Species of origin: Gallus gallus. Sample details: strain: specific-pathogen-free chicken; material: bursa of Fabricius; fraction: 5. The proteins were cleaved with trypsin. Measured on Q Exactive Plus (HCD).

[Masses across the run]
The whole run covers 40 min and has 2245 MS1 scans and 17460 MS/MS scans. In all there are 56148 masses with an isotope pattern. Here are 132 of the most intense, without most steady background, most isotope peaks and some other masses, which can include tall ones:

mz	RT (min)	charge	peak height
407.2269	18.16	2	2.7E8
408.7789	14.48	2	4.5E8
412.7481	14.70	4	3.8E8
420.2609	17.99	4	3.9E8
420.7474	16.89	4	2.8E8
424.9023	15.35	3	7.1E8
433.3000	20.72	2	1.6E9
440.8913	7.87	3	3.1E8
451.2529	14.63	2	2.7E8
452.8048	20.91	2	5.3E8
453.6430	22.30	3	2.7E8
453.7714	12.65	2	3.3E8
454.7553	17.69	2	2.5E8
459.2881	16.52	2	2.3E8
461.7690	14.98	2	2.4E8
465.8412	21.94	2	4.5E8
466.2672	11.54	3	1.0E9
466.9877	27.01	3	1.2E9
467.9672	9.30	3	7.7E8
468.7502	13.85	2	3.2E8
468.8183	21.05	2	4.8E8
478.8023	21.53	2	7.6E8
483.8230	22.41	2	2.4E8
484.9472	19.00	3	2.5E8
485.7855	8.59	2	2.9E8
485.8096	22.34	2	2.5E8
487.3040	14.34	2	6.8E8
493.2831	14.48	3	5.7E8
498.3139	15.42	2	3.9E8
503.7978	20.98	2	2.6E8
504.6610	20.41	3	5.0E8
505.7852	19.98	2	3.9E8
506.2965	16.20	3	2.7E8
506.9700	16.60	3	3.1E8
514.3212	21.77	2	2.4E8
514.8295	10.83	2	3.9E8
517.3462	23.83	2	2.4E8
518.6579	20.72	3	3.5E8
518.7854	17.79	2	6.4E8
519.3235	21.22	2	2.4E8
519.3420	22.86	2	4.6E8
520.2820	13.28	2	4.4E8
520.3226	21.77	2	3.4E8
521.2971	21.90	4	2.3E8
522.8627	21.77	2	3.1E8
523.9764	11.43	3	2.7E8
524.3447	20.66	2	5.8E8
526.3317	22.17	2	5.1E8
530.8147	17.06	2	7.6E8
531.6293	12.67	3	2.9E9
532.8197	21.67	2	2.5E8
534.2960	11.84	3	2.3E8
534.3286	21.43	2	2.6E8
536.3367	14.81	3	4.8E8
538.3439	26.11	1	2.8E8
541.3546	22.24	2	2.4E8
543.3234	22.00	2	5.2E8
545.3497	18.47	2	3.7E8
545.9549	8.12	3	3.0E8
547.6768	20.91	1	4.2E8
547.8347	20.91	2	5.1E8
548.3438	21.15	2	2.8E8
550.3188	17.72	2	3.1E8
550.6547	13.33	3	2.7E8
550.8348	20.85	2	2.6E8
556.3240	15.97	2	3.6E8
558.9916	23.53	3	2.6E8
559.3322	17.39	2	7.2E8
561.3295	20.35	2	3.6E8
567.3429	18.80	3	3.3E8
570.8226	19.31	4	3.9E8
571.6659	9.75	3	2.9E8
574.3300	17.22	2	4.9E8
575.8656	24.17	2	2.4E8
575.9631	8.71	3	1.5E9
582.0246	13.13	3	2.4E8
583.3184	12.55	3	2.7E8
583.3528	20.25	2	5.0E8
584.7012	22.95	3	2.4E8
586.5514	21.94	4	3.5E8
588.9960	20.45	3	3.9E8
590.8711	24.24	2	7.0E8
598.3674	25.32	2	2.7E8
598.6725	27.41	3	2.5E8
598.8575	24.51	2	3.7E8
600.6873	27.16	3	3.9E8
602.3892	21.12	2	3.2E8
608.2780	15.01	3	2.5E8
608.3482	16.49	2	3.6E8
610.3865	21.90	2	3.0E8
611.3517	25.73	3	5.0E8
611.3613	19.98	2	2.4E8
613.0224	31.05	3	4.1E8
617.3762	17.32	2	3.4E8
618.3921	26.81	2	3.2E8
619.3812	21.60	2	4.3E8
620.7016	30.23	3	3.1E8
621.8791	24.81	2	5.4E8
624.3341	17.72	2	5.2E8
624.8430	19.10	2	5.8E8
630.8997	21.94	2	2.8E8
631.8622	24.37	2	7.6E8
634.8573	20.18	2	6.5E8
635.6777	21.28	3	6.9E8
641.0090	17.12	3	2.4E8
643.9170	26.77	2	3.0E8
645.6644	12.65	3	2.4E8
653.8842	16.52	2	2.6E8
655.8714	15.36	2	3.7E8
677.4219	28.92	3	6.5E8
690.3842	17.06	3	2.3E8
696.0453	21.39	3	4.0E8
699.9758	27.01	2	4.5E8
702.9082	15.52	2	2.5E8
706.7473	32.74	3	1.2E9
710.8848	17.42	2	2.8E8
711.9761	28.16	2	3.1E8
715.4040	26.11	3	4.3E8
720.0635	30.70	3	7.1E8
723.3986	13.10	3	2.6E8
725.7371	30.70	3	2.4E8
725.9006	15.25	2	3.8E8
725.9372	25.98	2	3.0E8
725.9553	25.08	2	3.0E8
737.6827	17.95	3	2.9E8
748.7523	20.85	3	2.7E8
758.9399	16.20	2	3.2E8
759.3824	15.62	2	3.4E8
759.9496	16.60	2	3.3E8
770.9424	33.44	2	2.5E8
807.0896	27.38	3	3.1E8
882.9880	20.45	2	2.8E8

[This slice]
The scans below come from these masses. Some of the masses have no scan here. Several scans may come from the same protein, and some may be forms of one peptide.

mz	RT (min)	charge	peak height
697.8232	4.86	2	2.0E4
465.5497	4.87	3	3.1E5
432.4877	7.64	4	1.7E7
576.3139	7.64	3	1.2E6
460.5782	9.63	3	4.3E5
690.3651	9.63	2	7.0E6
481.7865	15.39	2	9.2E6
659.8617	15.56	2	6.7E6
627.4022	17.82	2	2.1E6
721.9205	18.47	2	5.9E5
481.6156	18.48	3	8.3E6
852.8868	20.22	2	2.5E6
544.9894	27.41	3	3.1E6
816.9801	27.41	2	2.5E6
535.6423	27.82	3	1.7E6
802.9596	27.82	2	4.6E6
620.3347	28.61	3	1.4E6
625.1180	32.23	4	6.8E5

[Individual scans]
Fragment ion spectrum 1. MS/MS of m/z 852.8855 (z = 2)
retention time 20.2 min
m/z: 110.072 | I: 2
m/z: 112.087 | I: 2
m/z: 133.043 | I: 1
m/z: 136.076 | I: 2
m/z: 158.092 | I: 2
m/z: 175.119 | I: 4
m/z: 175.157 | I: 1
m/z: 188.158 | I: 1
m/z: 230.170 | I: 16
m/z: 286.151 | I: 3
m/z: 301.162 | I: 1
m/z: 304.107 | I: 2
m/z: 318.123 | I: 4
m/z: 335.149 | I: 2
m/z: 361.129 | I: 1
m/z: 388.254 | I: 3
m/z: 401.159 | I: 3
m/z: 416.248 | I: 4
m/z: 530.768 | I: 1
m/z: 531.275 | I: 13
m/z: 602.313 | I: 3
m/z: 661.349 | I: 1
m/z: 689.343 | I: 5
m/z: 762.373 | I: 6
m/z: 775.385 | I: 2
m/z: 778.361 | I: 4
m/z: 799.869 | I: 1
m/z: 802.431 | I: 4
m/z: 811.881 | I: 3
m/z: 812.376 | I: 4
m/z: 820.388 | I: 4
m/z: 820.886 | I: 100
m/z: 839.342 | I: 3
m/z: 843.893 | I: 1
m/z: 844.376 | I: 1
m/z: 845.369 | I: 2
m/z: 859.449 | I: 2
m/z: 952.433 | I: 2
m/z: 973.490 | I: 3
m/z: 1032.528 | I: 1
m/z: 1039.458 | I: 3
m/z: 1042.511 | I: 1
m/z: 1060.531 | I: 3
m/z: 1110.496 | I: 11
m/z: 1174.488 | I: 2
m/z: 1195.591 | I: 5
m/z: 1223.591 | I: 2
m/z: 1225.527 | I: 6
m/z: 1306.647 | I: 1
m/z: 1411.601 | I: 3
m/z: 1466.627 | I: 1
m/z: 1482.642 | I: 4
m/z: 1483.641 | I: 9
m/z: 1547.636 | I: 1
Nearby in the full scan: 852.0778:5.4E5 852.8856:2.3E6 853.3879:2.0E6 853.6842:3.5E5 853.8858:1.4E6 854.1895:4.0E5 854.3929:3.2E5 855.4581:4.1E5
Suggested sequence: [TMT6plex]-WDASLGNSYM[Oxidation]C[Carbamidomethyl]R 99%
Source protein: Lysosome-associated membrane glycoprotein 2 (LAMP2, Q90617)
Interpreted peaks:
- 820.886: p-CH4SO++
- 230.170: cleaved tag
- 531.275: b2+
- 1110.496: y10-CH4SO+
- 1225.527: y11-CH4SO+
- 1195.591: a9+
- 689.343: b4+
- 318.123: y2-NH3+
- 416.248: b1+
- 175.119: y1+
- 802.431: b5+
- 1060.531: b8+
- 602.313: b3+
- 839.342: y7-CH4SO+
- 973.490: b7+
- 388.254: a1+
- 1039.458: y9-CH4SO+
- 136.076: Y immonium
- 859.449: b6+
- 952.433: y8-CH4SO+
- 1223.591: b9+
- 335.149: y2+
- 158.092: y1-NH3+
- 112.087: R-NH3 immonium
- 1174.488: y10+
- 133.043: C(cam) immonium
- 1042.511: b8-H2O+
- 661.349: a4+
- 1032.528: a8+
- 844.376: p-NH3++

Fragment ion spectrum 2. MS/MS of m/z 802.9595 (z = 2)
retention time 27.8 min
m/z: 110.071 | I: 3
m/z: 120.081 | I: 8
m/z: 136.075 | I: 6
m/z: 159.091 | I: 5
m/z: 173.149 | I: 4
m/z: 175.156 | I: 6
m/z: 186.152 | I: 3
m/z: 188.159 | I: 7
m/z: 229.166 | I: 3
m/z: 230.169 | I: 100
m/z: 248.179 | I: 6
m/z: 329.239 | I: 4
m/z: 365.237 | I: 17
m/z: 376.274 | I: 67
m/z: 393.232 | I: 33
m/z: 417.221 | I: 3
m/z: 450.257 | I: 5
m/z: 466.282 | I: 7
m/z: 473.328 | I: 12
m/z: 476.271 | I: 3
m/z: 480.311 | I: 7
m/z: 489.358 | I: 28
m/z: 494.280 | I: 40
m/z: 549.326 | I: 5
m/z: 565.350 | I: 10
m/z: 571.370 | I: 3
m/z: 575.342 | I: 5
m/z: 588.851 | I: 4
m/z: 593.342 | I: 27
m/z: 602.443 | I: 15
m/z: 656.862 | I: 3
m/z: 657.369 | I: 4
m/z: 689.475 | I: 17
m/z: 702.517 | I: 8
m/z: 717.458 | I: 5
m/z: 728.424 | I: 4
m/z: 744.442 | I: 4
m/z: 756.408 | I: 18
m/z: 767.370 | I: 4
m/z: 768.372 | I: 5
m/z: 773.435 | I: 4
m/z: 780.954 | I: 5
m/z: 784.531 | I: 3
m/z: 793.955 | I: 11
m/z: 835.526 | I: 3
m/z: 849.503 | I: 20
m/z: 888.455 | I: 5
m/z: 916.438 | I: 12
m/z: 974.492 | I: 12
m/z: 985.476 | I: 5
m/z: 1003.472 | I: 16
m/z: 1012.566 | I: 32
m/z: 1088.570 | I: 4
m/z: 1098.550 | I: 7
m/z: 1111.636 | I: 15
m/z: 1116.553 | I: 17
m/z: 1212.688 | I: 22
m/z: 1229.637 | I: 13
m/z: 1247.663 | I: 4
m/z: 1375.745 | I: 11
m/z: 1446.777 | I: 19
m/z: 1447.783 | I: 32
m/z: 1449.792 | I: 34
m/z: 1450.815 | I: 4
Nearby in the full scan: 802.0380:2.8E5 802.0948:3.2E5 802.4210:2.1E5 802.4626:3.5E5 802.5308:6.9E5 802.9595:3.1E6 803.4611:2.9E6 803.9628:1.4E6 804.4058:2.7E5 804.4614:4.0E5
Suggested sequence: [TMT6plex]-YTVYC[Carbamidomethyl]SLLK[TMT6plex] 99%
Source protein: Eukaryotic translation initiation factor 3 subunit M (EIF3M, Q5ZJ64)
Interpreted peaks:
- 230.169: cleaved tag
- 376.274: y1+
- 494.280: b2+
- 393.232: b1+
- 1012.566: y6+
- 489.358: y2+
- 593.342: b3+
- 1212.688: y8+
- 849.503: y5+
- 756.408: b4+
- 365.237: a1+
- 689.475: y4+
- 1116.553: b7+
- 1003.472: b6+
- 1111.636: y7+
- 602.443: y3+
- 1229.637: b8+
- 916.438: b5+
- 793.955: p-H2O++
- 565.350: a3+
- 1098.550: b7-H2O+
- 466.282: a2+
- 136.075: Y immonium
- 575.342: b3-H2O+
- 476.271: b2-H2O+

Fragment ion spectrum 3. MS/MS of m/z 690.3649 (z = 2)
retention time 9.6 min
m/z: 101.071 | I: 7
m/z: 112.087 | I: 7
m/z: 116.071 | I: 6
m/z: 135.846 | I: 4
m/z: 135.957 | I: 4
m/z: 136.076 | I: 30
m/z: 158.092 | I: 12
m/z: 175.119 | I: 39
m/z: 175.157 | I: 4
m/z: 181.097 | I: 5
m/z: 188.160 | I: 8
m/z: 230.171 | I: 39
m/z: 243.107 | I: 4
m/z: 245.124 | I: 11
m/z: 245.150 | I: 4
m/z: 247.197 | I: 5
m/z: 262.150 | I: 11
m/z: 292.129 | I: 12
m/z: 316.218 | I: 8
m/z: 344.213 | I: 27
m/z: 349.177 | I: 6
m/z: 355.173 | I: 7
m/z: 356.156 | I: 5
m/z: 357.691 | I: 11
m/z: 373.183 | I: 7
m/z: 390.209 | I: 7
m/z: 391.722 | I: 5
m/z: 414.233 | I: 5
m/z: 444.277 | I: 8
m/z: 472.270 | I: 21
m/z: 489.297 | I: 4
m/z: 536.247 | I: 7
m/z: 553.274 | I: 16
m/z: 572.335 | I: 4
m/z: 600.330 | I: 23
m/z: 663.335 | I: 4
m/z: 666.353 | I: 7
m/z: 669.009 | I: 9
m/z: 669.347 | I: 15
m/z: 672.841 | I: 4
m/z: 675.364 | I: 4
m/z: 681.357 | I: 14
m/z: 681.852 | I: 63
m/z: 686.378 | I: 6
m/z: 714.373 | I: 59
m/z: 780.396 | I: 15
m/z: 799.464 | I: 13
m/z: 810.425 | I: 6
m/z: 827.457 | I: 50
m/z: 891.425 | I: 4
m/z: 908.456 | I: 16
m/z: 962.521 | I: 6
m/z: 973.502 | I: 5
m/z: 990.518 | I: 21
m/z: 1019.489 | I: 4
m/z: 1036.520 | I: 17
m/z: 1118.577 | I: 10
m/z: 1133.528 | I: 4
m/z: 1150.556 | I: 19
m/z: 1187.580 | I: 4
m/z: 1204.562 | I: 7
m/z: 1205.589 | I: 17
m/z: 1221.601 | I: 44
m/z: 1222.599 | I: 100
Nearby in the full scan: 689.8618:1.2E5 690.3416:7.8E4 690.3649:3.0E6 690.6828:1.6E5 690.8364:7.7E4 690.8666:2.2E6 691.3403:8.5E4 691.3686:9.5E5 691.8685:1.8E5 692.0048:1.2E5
Suggested sequence: [TMT6plex]-NQQNIYQSR 99%
Source protein: PDZ binding kinase (PBK, F1NGQ3)
Interpreted peaks:
- 681.852: p-NH3++
- 714.373: b4+
- 827.457: b5+
- 230.171: cleaved tag
- 175.119: y1+
- 136.076: Y immonium
- 344.213: b1+
- 600.330: b3+
- 990.518: b6+
- 472.270: b2+
- 1036.520: y8+
- 553.274: y4+
- 908.456: y7+
- 780.396: y6+
- 681.357: p-H2O++
- 799.464: a5+
- 292.129: int(YQ)
- 158.092: y1-NH3+
- 245.124: y2-NH3+
- 262.150: y2+
- 1118.577: b7+
- 444.277: a2+
- 316.218: a1+
- 536.247: y4-NH3+
- 101.071: Q immonium
- 390.209: y3+
- 373.183: y3-NH3+
- 112.087: R-NH3 immonium
- 666.353: y5+
- 810.425: b5-NH3+
- 686.378: a4+
- 962.521: a6+
- 973.502: b6-NH3+
- 243.107: int(QN)
- 891.425: y7-NH3+
- 1019.489: y8-NH3+
- 572.335: a3+

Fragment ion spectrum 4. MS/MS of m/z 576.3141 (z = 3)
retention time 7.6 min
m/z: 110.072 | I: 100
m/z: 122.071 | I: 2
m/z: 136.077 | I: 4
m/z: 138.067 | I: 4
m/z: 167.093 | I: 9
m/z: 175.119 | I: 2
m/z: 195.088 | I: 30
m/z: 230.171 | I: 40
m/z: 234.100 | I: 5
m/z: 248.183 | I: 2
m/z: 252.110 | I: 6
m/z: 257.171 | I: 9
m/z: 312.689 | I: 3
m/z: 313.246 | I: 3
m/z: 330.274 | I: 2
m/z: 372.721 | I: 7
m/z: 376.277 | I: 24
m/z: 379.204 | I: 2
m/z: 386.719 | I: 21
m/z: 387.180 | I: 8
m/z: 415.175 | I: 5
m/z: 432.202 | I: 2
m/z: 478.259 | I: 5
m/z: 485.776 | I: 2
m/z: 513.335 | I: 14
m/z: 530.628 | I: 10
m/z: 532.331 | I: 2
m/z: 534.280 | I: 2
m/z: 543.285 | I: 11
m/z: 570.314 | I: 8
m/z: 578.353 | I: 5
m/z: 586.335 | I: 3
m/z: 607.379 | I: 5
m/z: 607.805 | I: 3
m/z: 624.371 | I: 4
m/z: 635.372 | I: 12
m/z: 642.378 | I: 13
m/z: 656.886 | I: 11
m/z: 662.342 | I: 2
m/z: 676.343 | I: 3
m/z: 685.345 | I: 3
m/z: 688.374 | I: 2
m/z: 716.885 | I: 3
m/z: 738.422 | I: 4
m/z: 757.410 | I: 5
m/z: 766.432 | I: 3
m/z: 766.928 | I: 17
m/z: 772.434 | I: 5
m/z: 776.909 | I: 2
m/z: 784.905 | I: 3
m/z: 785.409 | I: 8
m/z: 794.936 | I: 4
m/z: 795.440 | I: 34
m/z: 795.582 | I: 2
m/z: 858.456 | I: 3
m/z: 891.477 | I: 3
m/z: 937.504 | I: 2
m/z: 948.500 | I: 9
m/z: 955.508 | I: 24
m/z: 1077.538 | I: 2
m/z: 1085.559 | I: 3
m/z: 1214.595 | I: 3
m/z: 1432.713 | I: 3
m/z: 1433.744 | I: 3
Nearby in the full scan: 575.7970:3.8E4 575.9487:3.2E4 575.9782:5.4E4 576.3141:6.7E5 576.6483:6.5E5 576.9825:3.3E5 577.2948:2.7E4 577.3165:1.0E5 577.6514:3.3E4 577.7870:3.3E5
Suggested sequence: HGGYK[TMT6plex]PTDEHK[TMT6plex] 99%
Source protein: Creatine kinase B-type (CKB, P05122)
Interpreted peaks:
- 110.072: H immonium
- 230.171: cleaved tag
- 795.440: y10++
- 195.088: b2+
- 955.508: y6+
- 376.277: y1+
- 386.719: b5++
- 766.928: y9++
- 513.335: y2+
- 642.378: y3+
- 635.372: int(GGYK[TMT6plex])
- 656.886: y7++
- 543.285: b8++
- 530.628: y10+++
- 167.093: a2+
- 257.171: y2++
- 387.180: a4+
- 570.314: p-H2O+++
- 252.110: b3+
- 415.175: b4+
- 478.259: y6++
- 772.434: b5+
- 757.410: y4+
- 578.353: int(GYK[TMT6plex])
- 234.100: b3-H2O+
- 738.422: y8++
- 136.077: Y immonium
- 624.371: y3-H2O+
- 676.343: b10++
- 858.456: y5+
- 1085.559: b8+
- 607.805: b9++
- 312.689: y3-H2O++
- 1214.595: b9+
- 534.280: b8-H2O++
- 937.504: y6-H2O+
- 485.776: b7++
- 379.204: y4++

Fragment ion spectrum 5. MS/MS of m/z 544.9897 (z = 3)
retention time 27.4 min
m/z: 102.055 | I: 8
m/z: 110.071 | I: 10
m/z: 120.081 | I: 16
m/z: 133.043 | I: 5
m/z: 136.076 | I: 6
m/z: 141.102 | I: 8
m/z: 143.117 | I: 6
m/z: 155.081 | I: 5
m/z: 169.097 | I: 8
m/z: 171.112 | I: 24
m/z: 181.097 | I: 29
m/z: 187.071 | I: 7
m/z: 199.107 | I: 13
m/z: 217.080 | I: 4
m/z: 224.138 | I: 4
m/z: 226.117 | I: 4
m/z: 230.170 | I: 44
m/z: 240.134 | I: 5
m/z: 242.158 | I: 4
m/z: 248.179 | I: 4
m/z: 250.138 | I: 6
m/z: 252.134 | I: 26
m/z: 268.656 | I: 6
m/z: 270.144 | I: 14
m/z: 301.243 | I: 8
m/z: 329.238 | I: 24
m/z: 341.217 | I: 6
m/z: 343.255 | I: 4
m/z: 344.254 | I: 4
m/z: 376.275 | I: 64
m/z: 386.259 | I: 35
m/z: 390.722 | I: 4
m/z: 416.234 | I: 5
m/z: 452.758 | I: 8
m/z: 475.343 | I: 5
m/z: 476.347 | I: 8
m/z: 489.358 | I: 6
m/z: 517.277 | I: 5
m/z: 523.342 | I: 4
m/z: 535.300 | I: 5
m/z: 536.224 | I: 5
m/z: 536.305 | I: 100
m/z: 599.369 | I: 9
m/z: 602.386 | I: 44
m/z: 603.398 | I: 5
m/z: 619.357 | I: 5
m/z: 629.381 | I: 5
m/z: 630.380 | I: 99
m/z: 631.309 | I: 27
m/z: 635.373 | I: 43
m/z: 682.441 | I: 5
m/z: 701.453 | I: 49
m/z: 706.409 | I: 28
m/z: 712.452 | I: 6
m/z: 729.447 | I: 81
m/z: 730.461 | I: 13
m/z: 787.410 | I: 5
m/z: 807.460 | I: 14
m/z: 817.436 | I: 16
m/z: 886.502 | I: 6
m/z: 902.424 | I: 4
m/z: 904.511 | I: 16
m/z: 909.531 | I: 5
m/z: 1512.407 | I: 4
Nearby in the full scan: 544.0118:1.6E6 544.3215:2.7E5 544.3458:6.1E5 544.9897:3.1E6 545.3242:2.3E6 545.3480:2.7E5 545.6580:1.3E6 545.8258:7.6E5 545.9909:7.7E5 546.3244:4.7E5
Suggested sequence: [TMT6plex]-VGPFVPTAVC[Carbamidomethyl]K[TMT6plex] 99%
Source protein: Secreted phosphoprotein 24 (SPP2, Q710A0)
Interpreted peaks:
- 536.305: y2+
- 630.380: b4+
- 729.447: b5+
- 376.275: y1+
- 701.453: a5+
- 602.386: a4+
- 230.170: cleaved tag
- 635.373: y3+
- 386.259: b2+
- 181.097: int(PT-H2O)
- 706.409: y4+
- 252.134: int(PTA-H2O)
- 171.112: int(AV)
- 329.238: b1+
- 120.081: F immonium
- 904.511: y6+
- 807.460: y5+
- 270.144: int(PTA)
- 199.107: int(PT)
- 301.243: a1+
- 452.758: y6++
- 886.502: y6-H2O+
- 143.117: int(AV-CO)
- 268.656: y2++
- 155.081: int(GP)
- 909.531: b7-H2O+
- 133.043: C(cam) immonium

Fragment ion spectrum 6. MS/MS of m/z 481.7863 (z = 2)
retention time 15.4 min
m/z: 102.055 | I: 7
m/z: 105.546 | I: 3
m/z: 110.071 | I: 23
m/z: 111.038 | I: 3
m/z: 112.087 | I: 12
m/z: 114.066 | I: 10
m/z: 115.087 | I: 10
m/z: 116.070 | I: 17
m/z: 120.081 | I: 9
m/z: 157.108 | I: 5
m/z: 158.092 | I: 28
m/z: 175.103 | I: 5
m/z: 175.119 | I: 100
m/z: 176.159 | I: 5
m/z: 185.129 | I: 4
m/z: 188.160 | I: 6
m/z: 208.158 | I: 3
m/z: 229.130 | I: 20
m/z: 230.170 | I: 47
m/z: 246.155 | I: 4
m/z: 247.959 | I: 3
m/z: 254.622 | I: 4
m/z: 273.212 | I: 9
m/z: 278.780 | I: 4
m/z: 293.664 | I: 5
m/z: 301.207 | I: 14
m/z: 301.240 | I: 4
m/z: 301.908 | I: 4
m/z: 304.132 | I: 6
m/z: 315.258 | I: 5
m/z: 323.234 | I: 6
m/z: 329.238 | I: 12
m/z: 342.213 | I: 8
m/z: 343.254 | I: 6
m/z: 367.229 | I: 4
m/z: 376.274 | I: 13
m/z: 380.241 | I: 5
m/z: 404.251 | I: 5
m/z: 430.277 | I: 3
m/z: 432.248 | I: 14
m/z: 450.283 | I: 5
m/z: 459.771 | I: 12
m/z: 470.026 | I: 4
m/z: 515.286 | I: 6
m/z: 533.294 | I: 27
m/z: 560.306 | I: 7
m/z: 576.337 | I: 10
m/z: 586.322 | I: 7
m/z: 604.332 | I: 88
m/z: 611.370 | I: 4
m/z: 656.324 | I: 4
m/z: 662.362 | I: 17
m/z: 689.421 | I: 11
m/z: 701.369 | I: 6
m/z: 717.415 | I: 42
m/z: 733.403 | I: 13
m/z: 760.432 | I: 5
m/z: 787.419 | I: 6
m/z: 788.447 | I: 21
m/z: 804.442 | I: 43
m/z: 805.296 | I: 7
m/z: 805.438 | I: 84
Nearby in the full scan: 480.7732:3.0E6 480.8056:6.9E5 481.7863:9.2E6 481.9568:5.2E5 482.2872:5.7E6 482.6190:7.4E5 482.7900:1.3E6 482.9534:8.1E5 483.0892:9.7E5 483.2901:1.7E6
Suggested sequence: [TMT6plex]-AMTALAR 99%
Source protein: Pre-mRNA-splicing factor ISY1 homolog (ISY1, F1P220)
Interpreted peaks:
- 175.119: y1+
- 604.332: b4+
- 230.170: cleaved tag
- 717.415: b5+
- 158.092: y1-NH3+
- 533.294: b3+
- 788.447: b6+
- 229.130: y2-NH3+
- 662.362: y6+
- 301.207: b1+
- 432.248: b2+
- 112.087: R-NH3 immonium
- 689.421: a5+
- 576.337: a4+
- 273.212: a1+
- 342.213: y3-NH3+
- 586.322: b4-H2O+
- 515.286: b3-H2O+
- 304.132: int(MTA)
- 157.108: y1-H2O+
- 404.251: a2+
- 246.155: y2+
- 185.129: int(AL)
- 430.277: y4+

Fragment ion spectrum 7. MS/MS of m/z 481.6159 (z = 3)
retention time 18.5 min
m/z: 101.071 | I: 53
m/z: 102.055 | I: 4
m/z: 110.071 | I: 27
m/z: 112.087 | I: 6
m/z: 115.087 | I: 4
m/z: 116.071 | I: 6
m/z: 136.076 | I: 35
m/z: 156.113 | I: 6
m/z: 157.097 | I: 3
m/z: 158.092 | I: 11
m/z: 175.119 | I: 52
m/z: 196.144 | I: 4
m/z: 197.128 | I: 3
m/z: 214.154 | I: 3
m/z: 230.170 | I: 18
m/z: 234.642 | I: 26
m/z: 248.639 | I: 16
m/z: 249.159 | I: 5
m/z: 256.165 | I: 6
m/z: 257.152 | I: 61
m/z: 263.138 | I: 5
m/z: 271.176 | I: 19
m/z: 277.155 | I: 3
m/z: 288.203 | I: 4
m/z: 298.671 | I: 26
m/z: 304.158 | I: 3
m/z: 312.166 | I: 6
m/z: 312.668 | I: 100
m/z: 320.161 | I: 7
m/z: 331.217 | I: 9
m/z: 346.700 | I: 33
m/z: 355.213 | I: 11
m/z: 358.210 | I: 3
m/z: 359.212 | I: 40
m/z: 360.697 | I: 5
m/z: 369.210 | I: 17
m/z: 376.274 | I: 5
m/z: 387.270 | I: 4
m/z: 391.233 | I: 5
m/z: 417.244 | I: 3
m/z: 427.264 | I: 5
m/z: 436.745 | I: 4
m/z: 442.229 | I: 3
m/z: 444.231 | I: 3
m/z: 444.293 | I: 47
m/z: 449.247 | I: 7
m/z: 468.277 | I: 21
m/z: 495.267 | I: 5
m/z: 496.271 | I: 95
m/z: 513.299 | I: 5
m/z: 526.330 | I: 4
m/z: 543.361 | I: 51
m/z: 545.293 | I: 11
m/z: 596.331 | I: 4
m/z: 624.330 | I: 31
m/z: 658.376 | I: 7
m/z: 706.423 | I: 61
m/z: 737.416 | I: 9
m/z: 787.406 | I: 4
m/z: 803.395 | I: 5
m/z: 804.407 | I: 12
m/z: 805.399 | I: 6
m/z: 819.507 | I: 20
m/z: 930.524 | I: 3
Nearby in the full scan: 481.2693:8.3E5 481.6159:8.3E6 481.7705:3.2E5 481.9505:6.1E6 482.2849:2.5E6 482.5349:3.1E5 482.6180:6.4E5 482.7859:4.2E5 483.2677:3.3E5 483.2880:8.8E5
Suggested sequence: [TMT6plex]-EHQLYVGVLR 99%
Source protein: Dimethylarginine dimethylaminohydrolase 1 (F1NKG5)
Interpreted peaks:
- 312.668: b3++
- 496.271: b2+
- 706.423: y6+
- 101.071: Q immonium
- 175.119: y1+
- 543.361: y5+
- 444.293: y4+
- 359.212: b1+
- 136.076: Y immonium
- 624.330: b3+
- 110.071: H immonium
- 468.277: a2+
- 819.507: y7+
- 271.176: y2-NH3+
- 230.170: cleaved tag
- 369.210: b4++
- 248.639: b2++
- 158.092: y1-NH3+
- 737.416: b4+
- 331.217: a1+
- 320.161: int(YVG)
- 256.165: int(VGV)
- 112.087: R-NH3 immonium
- 360.697: b4-NH3++
- 263.138: int(YV)
- 249.159: int(LY-CO)
- 427.264: y4-NH3+
- 596.331: a3+
- 288.203: y2+
- 387.270: y3+
- 102.055: E immonium
- 526.330: y5-NH3+
- 157.097: int(VG)
- 442.229: b5-NH3++
- 304.158: b3-NH3++
- 277.155: int(LY)

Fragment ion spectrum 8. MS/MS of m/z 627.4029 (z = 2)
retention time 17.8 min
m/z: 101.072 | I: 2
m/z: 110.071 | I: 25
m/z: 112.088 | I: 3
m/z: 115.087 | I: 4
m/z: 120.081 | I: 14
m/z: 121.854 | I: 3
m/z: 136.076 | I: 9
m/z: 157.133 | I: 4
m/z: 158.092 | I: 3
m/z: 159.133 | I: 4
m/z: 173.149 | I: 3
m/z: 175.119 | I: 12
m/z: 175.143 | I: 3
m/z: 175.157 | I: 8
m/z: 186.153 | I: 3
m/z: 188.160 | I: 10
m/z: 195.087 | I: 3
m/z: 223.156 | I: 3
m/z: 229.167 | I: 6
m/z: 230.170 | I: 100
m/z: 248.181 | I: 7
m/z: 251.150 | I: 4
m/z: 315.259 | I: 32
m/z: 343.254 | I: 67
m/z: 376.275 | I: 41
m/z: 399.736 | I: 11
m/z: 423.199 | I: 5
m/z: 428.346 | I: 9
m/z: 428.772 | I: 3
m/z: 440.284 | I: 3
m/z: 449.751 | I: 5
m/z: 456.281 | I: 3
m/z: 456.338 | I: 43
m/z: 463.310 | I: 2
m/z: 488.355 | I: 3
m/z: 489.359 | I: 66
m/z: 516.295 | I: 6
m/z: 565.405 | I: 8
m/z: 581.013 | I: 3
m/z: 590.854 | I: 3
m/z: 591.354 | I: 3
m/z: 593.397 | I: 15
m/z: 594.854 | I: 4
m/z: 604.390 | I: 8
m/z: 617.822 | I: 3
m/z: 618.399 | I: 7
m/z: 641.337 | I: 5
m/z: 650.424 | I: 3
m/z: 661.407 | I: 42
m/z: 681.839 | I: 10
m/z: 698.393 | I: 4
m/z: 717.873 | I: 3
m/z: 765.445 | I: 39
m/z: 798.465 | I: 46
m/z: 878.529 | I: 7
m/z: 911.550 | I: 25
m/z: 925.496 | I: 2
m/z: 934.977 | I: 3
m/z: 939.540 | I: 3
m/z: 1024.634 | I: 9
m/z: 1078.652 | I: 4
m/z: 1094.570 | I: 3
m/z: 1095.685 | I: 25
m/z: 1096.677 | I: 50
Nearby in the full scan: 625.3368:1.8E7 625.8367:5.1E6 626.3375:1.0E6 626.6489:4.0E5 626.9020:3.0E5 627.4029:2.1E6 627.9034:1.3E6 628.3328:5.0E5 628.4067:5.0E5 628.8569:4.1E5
Suggested sequence: [TMT6plex]-LLHGDIK[TMT6plex] 80%; alternatively [TMT6plex]-IIHGDIK[TMT6plex] 20%
The sequence fits with Ile and with Leu.
Source protein: PDZ binding kinase (PBK, F1NGQ3)
Interpreted peaks for the first candidate:
- 230.170: cleaved tag
- 343.254: b1+
- 489.359: y2+
- 798.465: y5+
- 456.338: b2+
- 661.407: y4+
- 376.275: y1+
- 765.445: b5+
- 315.259: a1+
- 911.550: y6+
- 110.071: H immonium
- 593.397: b3+
- 399.736: y5++
- 428.346: a2+
- 604.390: y3+
- 565.405: a3+
- 618.399: p-H2O++
- 878.529: b6+
- 423.199: int(LHGD)
- 251.150: int(LH)
- 650.424: b4+
- 456.281: y6++
- 223.156: int(LH-CO)
- 195.087: int(HG)

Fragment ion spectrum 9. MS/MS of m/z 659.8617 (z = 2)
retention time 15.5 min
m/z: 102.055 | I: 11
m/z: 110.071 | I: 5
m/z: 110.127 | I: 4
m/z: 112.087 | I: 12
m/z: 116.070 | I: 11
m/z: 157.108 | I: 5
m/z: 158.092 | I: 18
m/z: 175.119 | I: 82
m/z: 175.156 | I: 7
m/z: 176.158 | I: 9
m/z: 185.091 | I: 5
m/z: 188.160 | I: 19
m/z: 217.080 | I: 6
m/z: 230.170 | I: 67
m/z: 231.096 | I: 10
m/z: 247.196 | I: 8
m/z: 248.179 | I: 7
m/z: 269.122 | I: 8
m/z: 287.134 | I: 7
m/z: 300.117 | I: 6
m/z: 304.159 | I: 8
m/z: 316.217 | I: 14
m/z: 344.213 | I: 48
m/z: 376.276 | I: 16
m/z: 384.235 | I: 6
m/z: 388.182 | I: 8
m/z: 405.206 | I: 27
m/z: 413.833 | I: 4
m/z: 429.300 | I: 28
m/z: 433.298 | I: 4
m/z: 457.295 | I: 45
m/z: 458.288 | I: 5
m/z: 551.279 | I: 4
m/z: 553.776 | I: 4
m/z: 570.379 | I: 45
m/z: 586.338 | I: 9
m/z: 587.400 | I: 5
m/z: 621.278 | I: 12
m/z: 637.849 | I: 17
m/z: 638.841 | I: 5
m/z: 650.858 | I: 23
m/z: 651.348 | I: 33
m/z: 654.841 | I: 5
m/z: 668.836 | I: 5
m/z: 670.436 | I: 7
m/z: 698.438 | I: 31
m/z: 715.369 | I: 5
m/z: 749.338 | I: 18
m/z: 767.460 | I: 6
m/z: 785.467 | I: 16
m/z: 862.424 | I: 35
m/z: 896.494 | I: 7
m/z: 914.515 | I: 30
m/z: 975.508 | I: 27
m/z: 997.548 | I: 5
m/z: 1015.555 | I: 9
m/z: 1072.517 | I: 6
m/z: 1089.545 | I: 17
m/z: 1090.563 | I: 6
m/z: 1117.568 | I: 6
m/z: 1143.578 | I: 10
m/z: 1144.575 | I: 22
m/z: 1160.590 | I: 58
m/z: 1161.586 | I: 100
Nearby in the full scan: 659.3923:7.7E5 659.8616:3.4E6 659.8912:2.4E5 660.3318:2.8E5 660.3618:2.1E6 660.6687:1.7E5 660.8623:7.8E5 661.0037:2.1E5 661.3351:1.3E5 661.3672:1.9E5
Suggested sequence: [TMT6plex]-NILQSETER 99%
Source protein: DLG associated protein 5 (DLGAP5, A0A8V0Z0R6)
Interpreted peaks:
- 175.119: y1+
- 230.170: cleaved tag
- 344.213: b1+
- 457.295: b2+
- 570.379: b3+
- 862.424: y7+
- 651.348: p-NH3++
- 698.438: b4+
- 914.515: b6+
- 429.300: a2+
- 405.206: y3+
- 975.508: y8+
- 650.858: p-H2O++
- 749.338: y6+
- 158.092: y1-NH3+
- 785.467: b5+
- 316.217: a1+
- 621.278: y5+
- 112.087: R-NH3 immonium
- 102.055: E immonium
- 231.096: int(ET)
- 1015.555: b7+
- 388.182: y3-NH3+
- 304.159: y2+
- 287.134: y2-NH3+
- 896.494: b6-H2O+
- 767.460: b5-H2O+
- 217.080: int(SE)
- 997.548: b7-H2O+
- 157.108: y1-H2O+

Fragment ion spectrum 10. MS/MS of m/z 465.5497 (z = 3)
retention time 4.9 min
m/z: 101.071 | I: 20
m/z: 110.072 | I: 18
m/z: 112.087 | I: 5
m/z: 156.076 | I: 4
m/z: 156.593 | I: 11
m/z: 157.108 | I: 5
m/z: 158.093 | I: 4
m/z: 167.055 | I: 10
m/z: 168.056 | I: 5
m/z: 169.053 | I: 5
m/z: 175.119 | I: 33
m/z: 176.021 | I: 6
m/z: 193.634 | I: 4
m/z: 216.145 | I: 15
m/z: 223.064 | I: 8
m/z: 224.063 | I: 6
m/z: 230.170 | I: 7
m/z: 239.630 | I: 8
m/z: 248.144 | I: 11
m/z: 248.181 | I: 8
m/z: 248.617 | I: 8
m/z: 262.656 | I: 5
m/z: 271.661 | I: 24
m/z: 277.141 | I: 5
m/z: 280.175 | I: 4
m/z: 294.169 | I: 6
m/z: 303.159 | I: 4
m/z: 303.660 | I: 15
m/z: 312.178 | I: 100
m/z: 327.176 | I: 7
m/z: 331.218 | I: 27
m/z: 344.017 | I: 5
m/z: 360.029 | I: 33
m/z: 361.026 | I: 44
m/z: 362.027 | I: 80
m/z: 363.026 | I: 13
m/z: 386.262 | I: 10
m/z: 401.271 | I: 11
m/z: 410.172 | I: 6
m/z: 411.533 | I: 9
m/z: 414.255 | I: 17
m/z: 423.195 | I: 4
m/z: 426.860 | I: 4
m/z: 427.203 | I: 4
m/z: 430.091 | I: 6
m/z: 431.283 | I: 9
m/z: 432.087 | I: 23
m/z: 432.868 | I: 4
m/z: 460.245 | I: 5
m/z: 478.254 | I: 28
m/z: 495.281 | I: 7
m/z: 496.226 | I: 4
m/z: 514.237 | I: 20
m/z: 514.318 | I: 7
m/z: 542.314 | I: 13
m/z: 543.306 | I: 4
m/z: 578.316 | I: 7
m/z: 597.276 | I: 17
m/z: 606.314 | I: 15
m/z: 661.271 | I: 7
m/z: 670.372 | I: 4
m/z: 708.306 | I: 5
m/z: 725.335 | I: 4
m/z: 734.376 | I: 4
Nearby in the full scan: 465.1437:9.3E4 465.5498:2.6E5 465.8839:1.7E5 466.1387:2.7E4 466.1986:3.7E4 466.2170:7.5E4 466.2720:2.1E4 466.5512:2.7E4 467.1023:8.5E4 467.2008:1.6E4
Suggested sequence: [TMT6plex]-TM[Oxidation]QQM[Oxidation]SDHR 99%
Source protein: Dimethylarginine dimethylaminohydrolase 1 (F1NKG5)
Interpreted peaks:
- 312.178: y2+
- 175.119: y1+
- 478.254: b2+
- 331.218: b1+
- 514.237: y4+
- 101.071: Q immonium
- 110.072: H immonium
- 414.255: b2-CH4SO+
- 597.276: y5-CH4SO+
- 606.314: b3+
- 542.314: b3-CH4SO+
- 156.593: y2++
- 248.617: y4-H2O++
- 661.271: y5+
- 230.170: cleaved tag
- 578.316: a3+
- 294.169: y2-H2O+
- 112.087: R-NH3 immonium
- 157.108: y1-H2O+
- 460.245: b2-H2O+
- 158.093: y1-NH3+
- 670.372: b4-CH4SO+
- 496.226: y4-H2O+
- 427.203: y3+
- 734.376: b4+
- 725.335: y6-CH4SO+

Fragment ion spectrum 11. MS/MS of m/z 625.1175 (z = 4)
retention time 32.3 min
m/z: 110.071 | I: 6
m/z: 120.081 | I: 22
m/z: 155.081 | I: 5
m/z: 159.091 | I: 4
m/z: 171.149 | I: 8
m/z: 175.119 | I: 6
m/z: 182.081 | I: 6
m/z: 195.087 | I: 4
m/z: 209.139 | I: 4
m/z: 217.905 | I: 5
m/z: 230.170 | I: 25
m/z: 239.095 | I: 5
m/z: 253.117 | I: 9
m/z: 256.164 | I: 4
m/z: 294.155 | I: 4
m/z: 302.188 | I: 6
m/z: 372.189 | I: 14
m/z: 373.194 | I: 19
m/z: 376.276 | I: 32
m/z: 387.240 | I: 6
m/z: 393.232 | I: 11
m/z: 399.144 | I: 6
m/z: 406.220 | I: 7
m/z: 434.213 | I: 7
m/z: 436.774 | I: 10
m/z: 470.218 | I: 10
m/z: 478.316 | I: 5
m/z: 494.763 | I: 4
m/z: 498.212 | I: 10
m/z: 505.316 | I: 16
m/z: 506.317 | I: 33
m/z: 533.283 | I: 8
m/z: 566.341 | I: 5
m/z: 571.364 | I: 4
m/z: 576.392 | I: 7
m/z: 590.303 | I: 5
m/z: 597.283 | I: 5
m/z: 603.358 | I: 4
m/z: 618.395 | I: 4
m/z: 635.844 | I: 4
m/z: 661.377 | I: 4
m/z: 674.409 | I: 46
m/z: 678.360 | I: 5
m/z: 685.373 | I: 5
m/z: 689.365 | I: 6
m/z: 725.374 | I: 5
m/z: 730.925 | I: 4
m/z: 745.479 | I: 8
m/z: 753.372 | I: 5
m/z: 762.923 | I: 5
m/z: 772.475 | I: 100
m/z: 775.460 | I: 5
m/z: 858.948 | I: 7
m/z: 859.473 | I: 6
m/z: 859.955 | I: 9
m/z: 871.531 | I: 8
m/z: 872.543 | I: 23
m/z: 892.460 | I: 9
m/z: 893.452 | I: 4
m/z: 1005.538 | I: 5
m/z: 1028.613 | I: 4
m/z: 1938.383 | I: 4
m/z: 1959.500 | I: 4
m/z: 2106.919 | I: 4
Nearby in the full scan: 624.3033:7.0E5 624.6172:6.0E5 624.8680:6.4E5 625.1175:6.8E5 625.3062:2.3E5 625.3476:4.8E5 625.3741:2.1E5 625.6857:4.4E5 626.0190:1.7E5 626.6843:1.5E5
Suggested sequence: [TMT6plex]-YIPAVVVGVVGM[Oxidation]GHVPGIEK[TMT6plex] with an M+2 precursor 95%
Source protein: TraB domain-containing protein (RCJMB04_3p9, Q5F403)
Interpreted peaks:
- 772.475: y5+
- 674.409: b4+
- 506.317: b2+
- 376.276: y1+
- 230.170: cleaved tag
- 872.543: b6+
- 505.316: y2+
- 393.232: b1+
- 399.144: int(GM[Oxidation]GH)
- 110.071: H immonium
- 762.923: y13++
- 478.316: a2+
- 155.081: int(PG)
- 618.395: y3+
- 256.164: int(VVG)
- 195.087: int(GH)
- 730.925: y13-CH4SO++
- 294.155: int(GHV)

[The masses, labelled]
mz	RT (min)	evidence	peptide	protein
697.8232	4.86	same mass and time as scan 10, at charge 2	[TMT6plex]-TM[Oxidation]QQM[Oxidation]SDHR	Dimethylarginine dimethylaminohydrolase 1 (F1NKG5)
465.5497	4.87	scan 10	[TMT6plex]-TM[Oxidation]QQM[Oxidation]SDHR	Dimethylarginine dimethylaminohydrolase 1 (F1NKG5)
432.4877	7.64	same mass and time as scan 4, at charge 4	HGGYK[TMT6plex]PTDEHK[TMT6plex]	CKB
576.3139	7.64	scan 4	HGGYK[TMT6plex]PTDEHK[TMT6plex]	CKB
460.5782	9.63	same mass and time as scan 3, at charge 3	[TMT6plex]-NQQNIYQSR	PBK
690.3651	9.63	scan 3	[TMT6plex]-NQQNIYQSR	PBK
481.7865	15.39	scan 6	[TMT6plex]-AMTALAR	ISY1
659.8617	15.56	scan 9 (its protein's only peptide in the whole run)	[TMT6plex]-NILQSETER	DLGAP5 (rests on one peptide)
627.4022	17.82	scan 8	[TMT6plex]-LLHGDIK[TMT6plex] (I or L uncertain)	PBK
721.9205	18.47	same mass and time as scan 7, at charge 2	[TMT6plex]-EHQLYVGVLR	Dimethylarginine dimethylaminohydrolase 1 (F1NKG5)
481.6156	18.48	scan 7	[TMT6plex]-EHQLYVGVLR	Dimethylarginine dimethylaminohydrolase 1 (F1NKG5)
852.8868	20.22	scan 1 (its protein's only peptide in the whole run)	[TMT6plex]-WDASLGNSYM[Oxidation]C[Carbamidomethyl]R	LAMP2 (rests on one peptide)
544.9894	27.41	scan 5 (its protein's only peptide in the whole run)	[TMT6plex]-VGPFVPTAVC[Carbamidomethyl]K[TMT6plex]	SPP2 (rests on one peptide)
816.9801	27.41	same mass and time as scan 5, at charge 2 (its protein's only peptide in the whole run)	[TMT6plex]-VGPFVPTAVC[Carbamidomethyl]K[TMT6plex]	SPP2 (rests on one peptide)
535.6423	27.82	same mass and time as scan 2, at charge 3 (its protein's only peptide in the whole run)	[TMT6plex]-YTVYC[Carbamidomethyl]SLLK[TMT6plex]	EIF3M (rests on one peptide)
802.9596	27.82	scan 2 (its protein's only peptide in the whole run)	[TMT6plex]-YTVYC[Carbamidomethyl]SLLK[TMT6plex]	EIF3M (rests on one peptide)
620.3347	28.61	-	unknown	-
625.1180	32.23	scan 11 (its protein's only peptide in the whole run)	[TMT6plex]-YIPAVVVGVVGM[Oxidation]GHVPGIEK[TMT6plex] with an M+2 precursor	TraB domain-containing protein (Q5F403) (rests on one peptide)

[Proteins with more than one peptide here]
- Scans 3 and 8: 2 peptides of PDZ binding kinase (PBK, F1NGQ3). These scans cover residues 67-75 and 157-163 of its 322 residues.
- Scans 7 and 10: 2 peptides of Dimethylarginine dimethylaminohydrolase 1 (F1NKG5). These scans cover residues 83-92 and 237-245 of its 322 residues.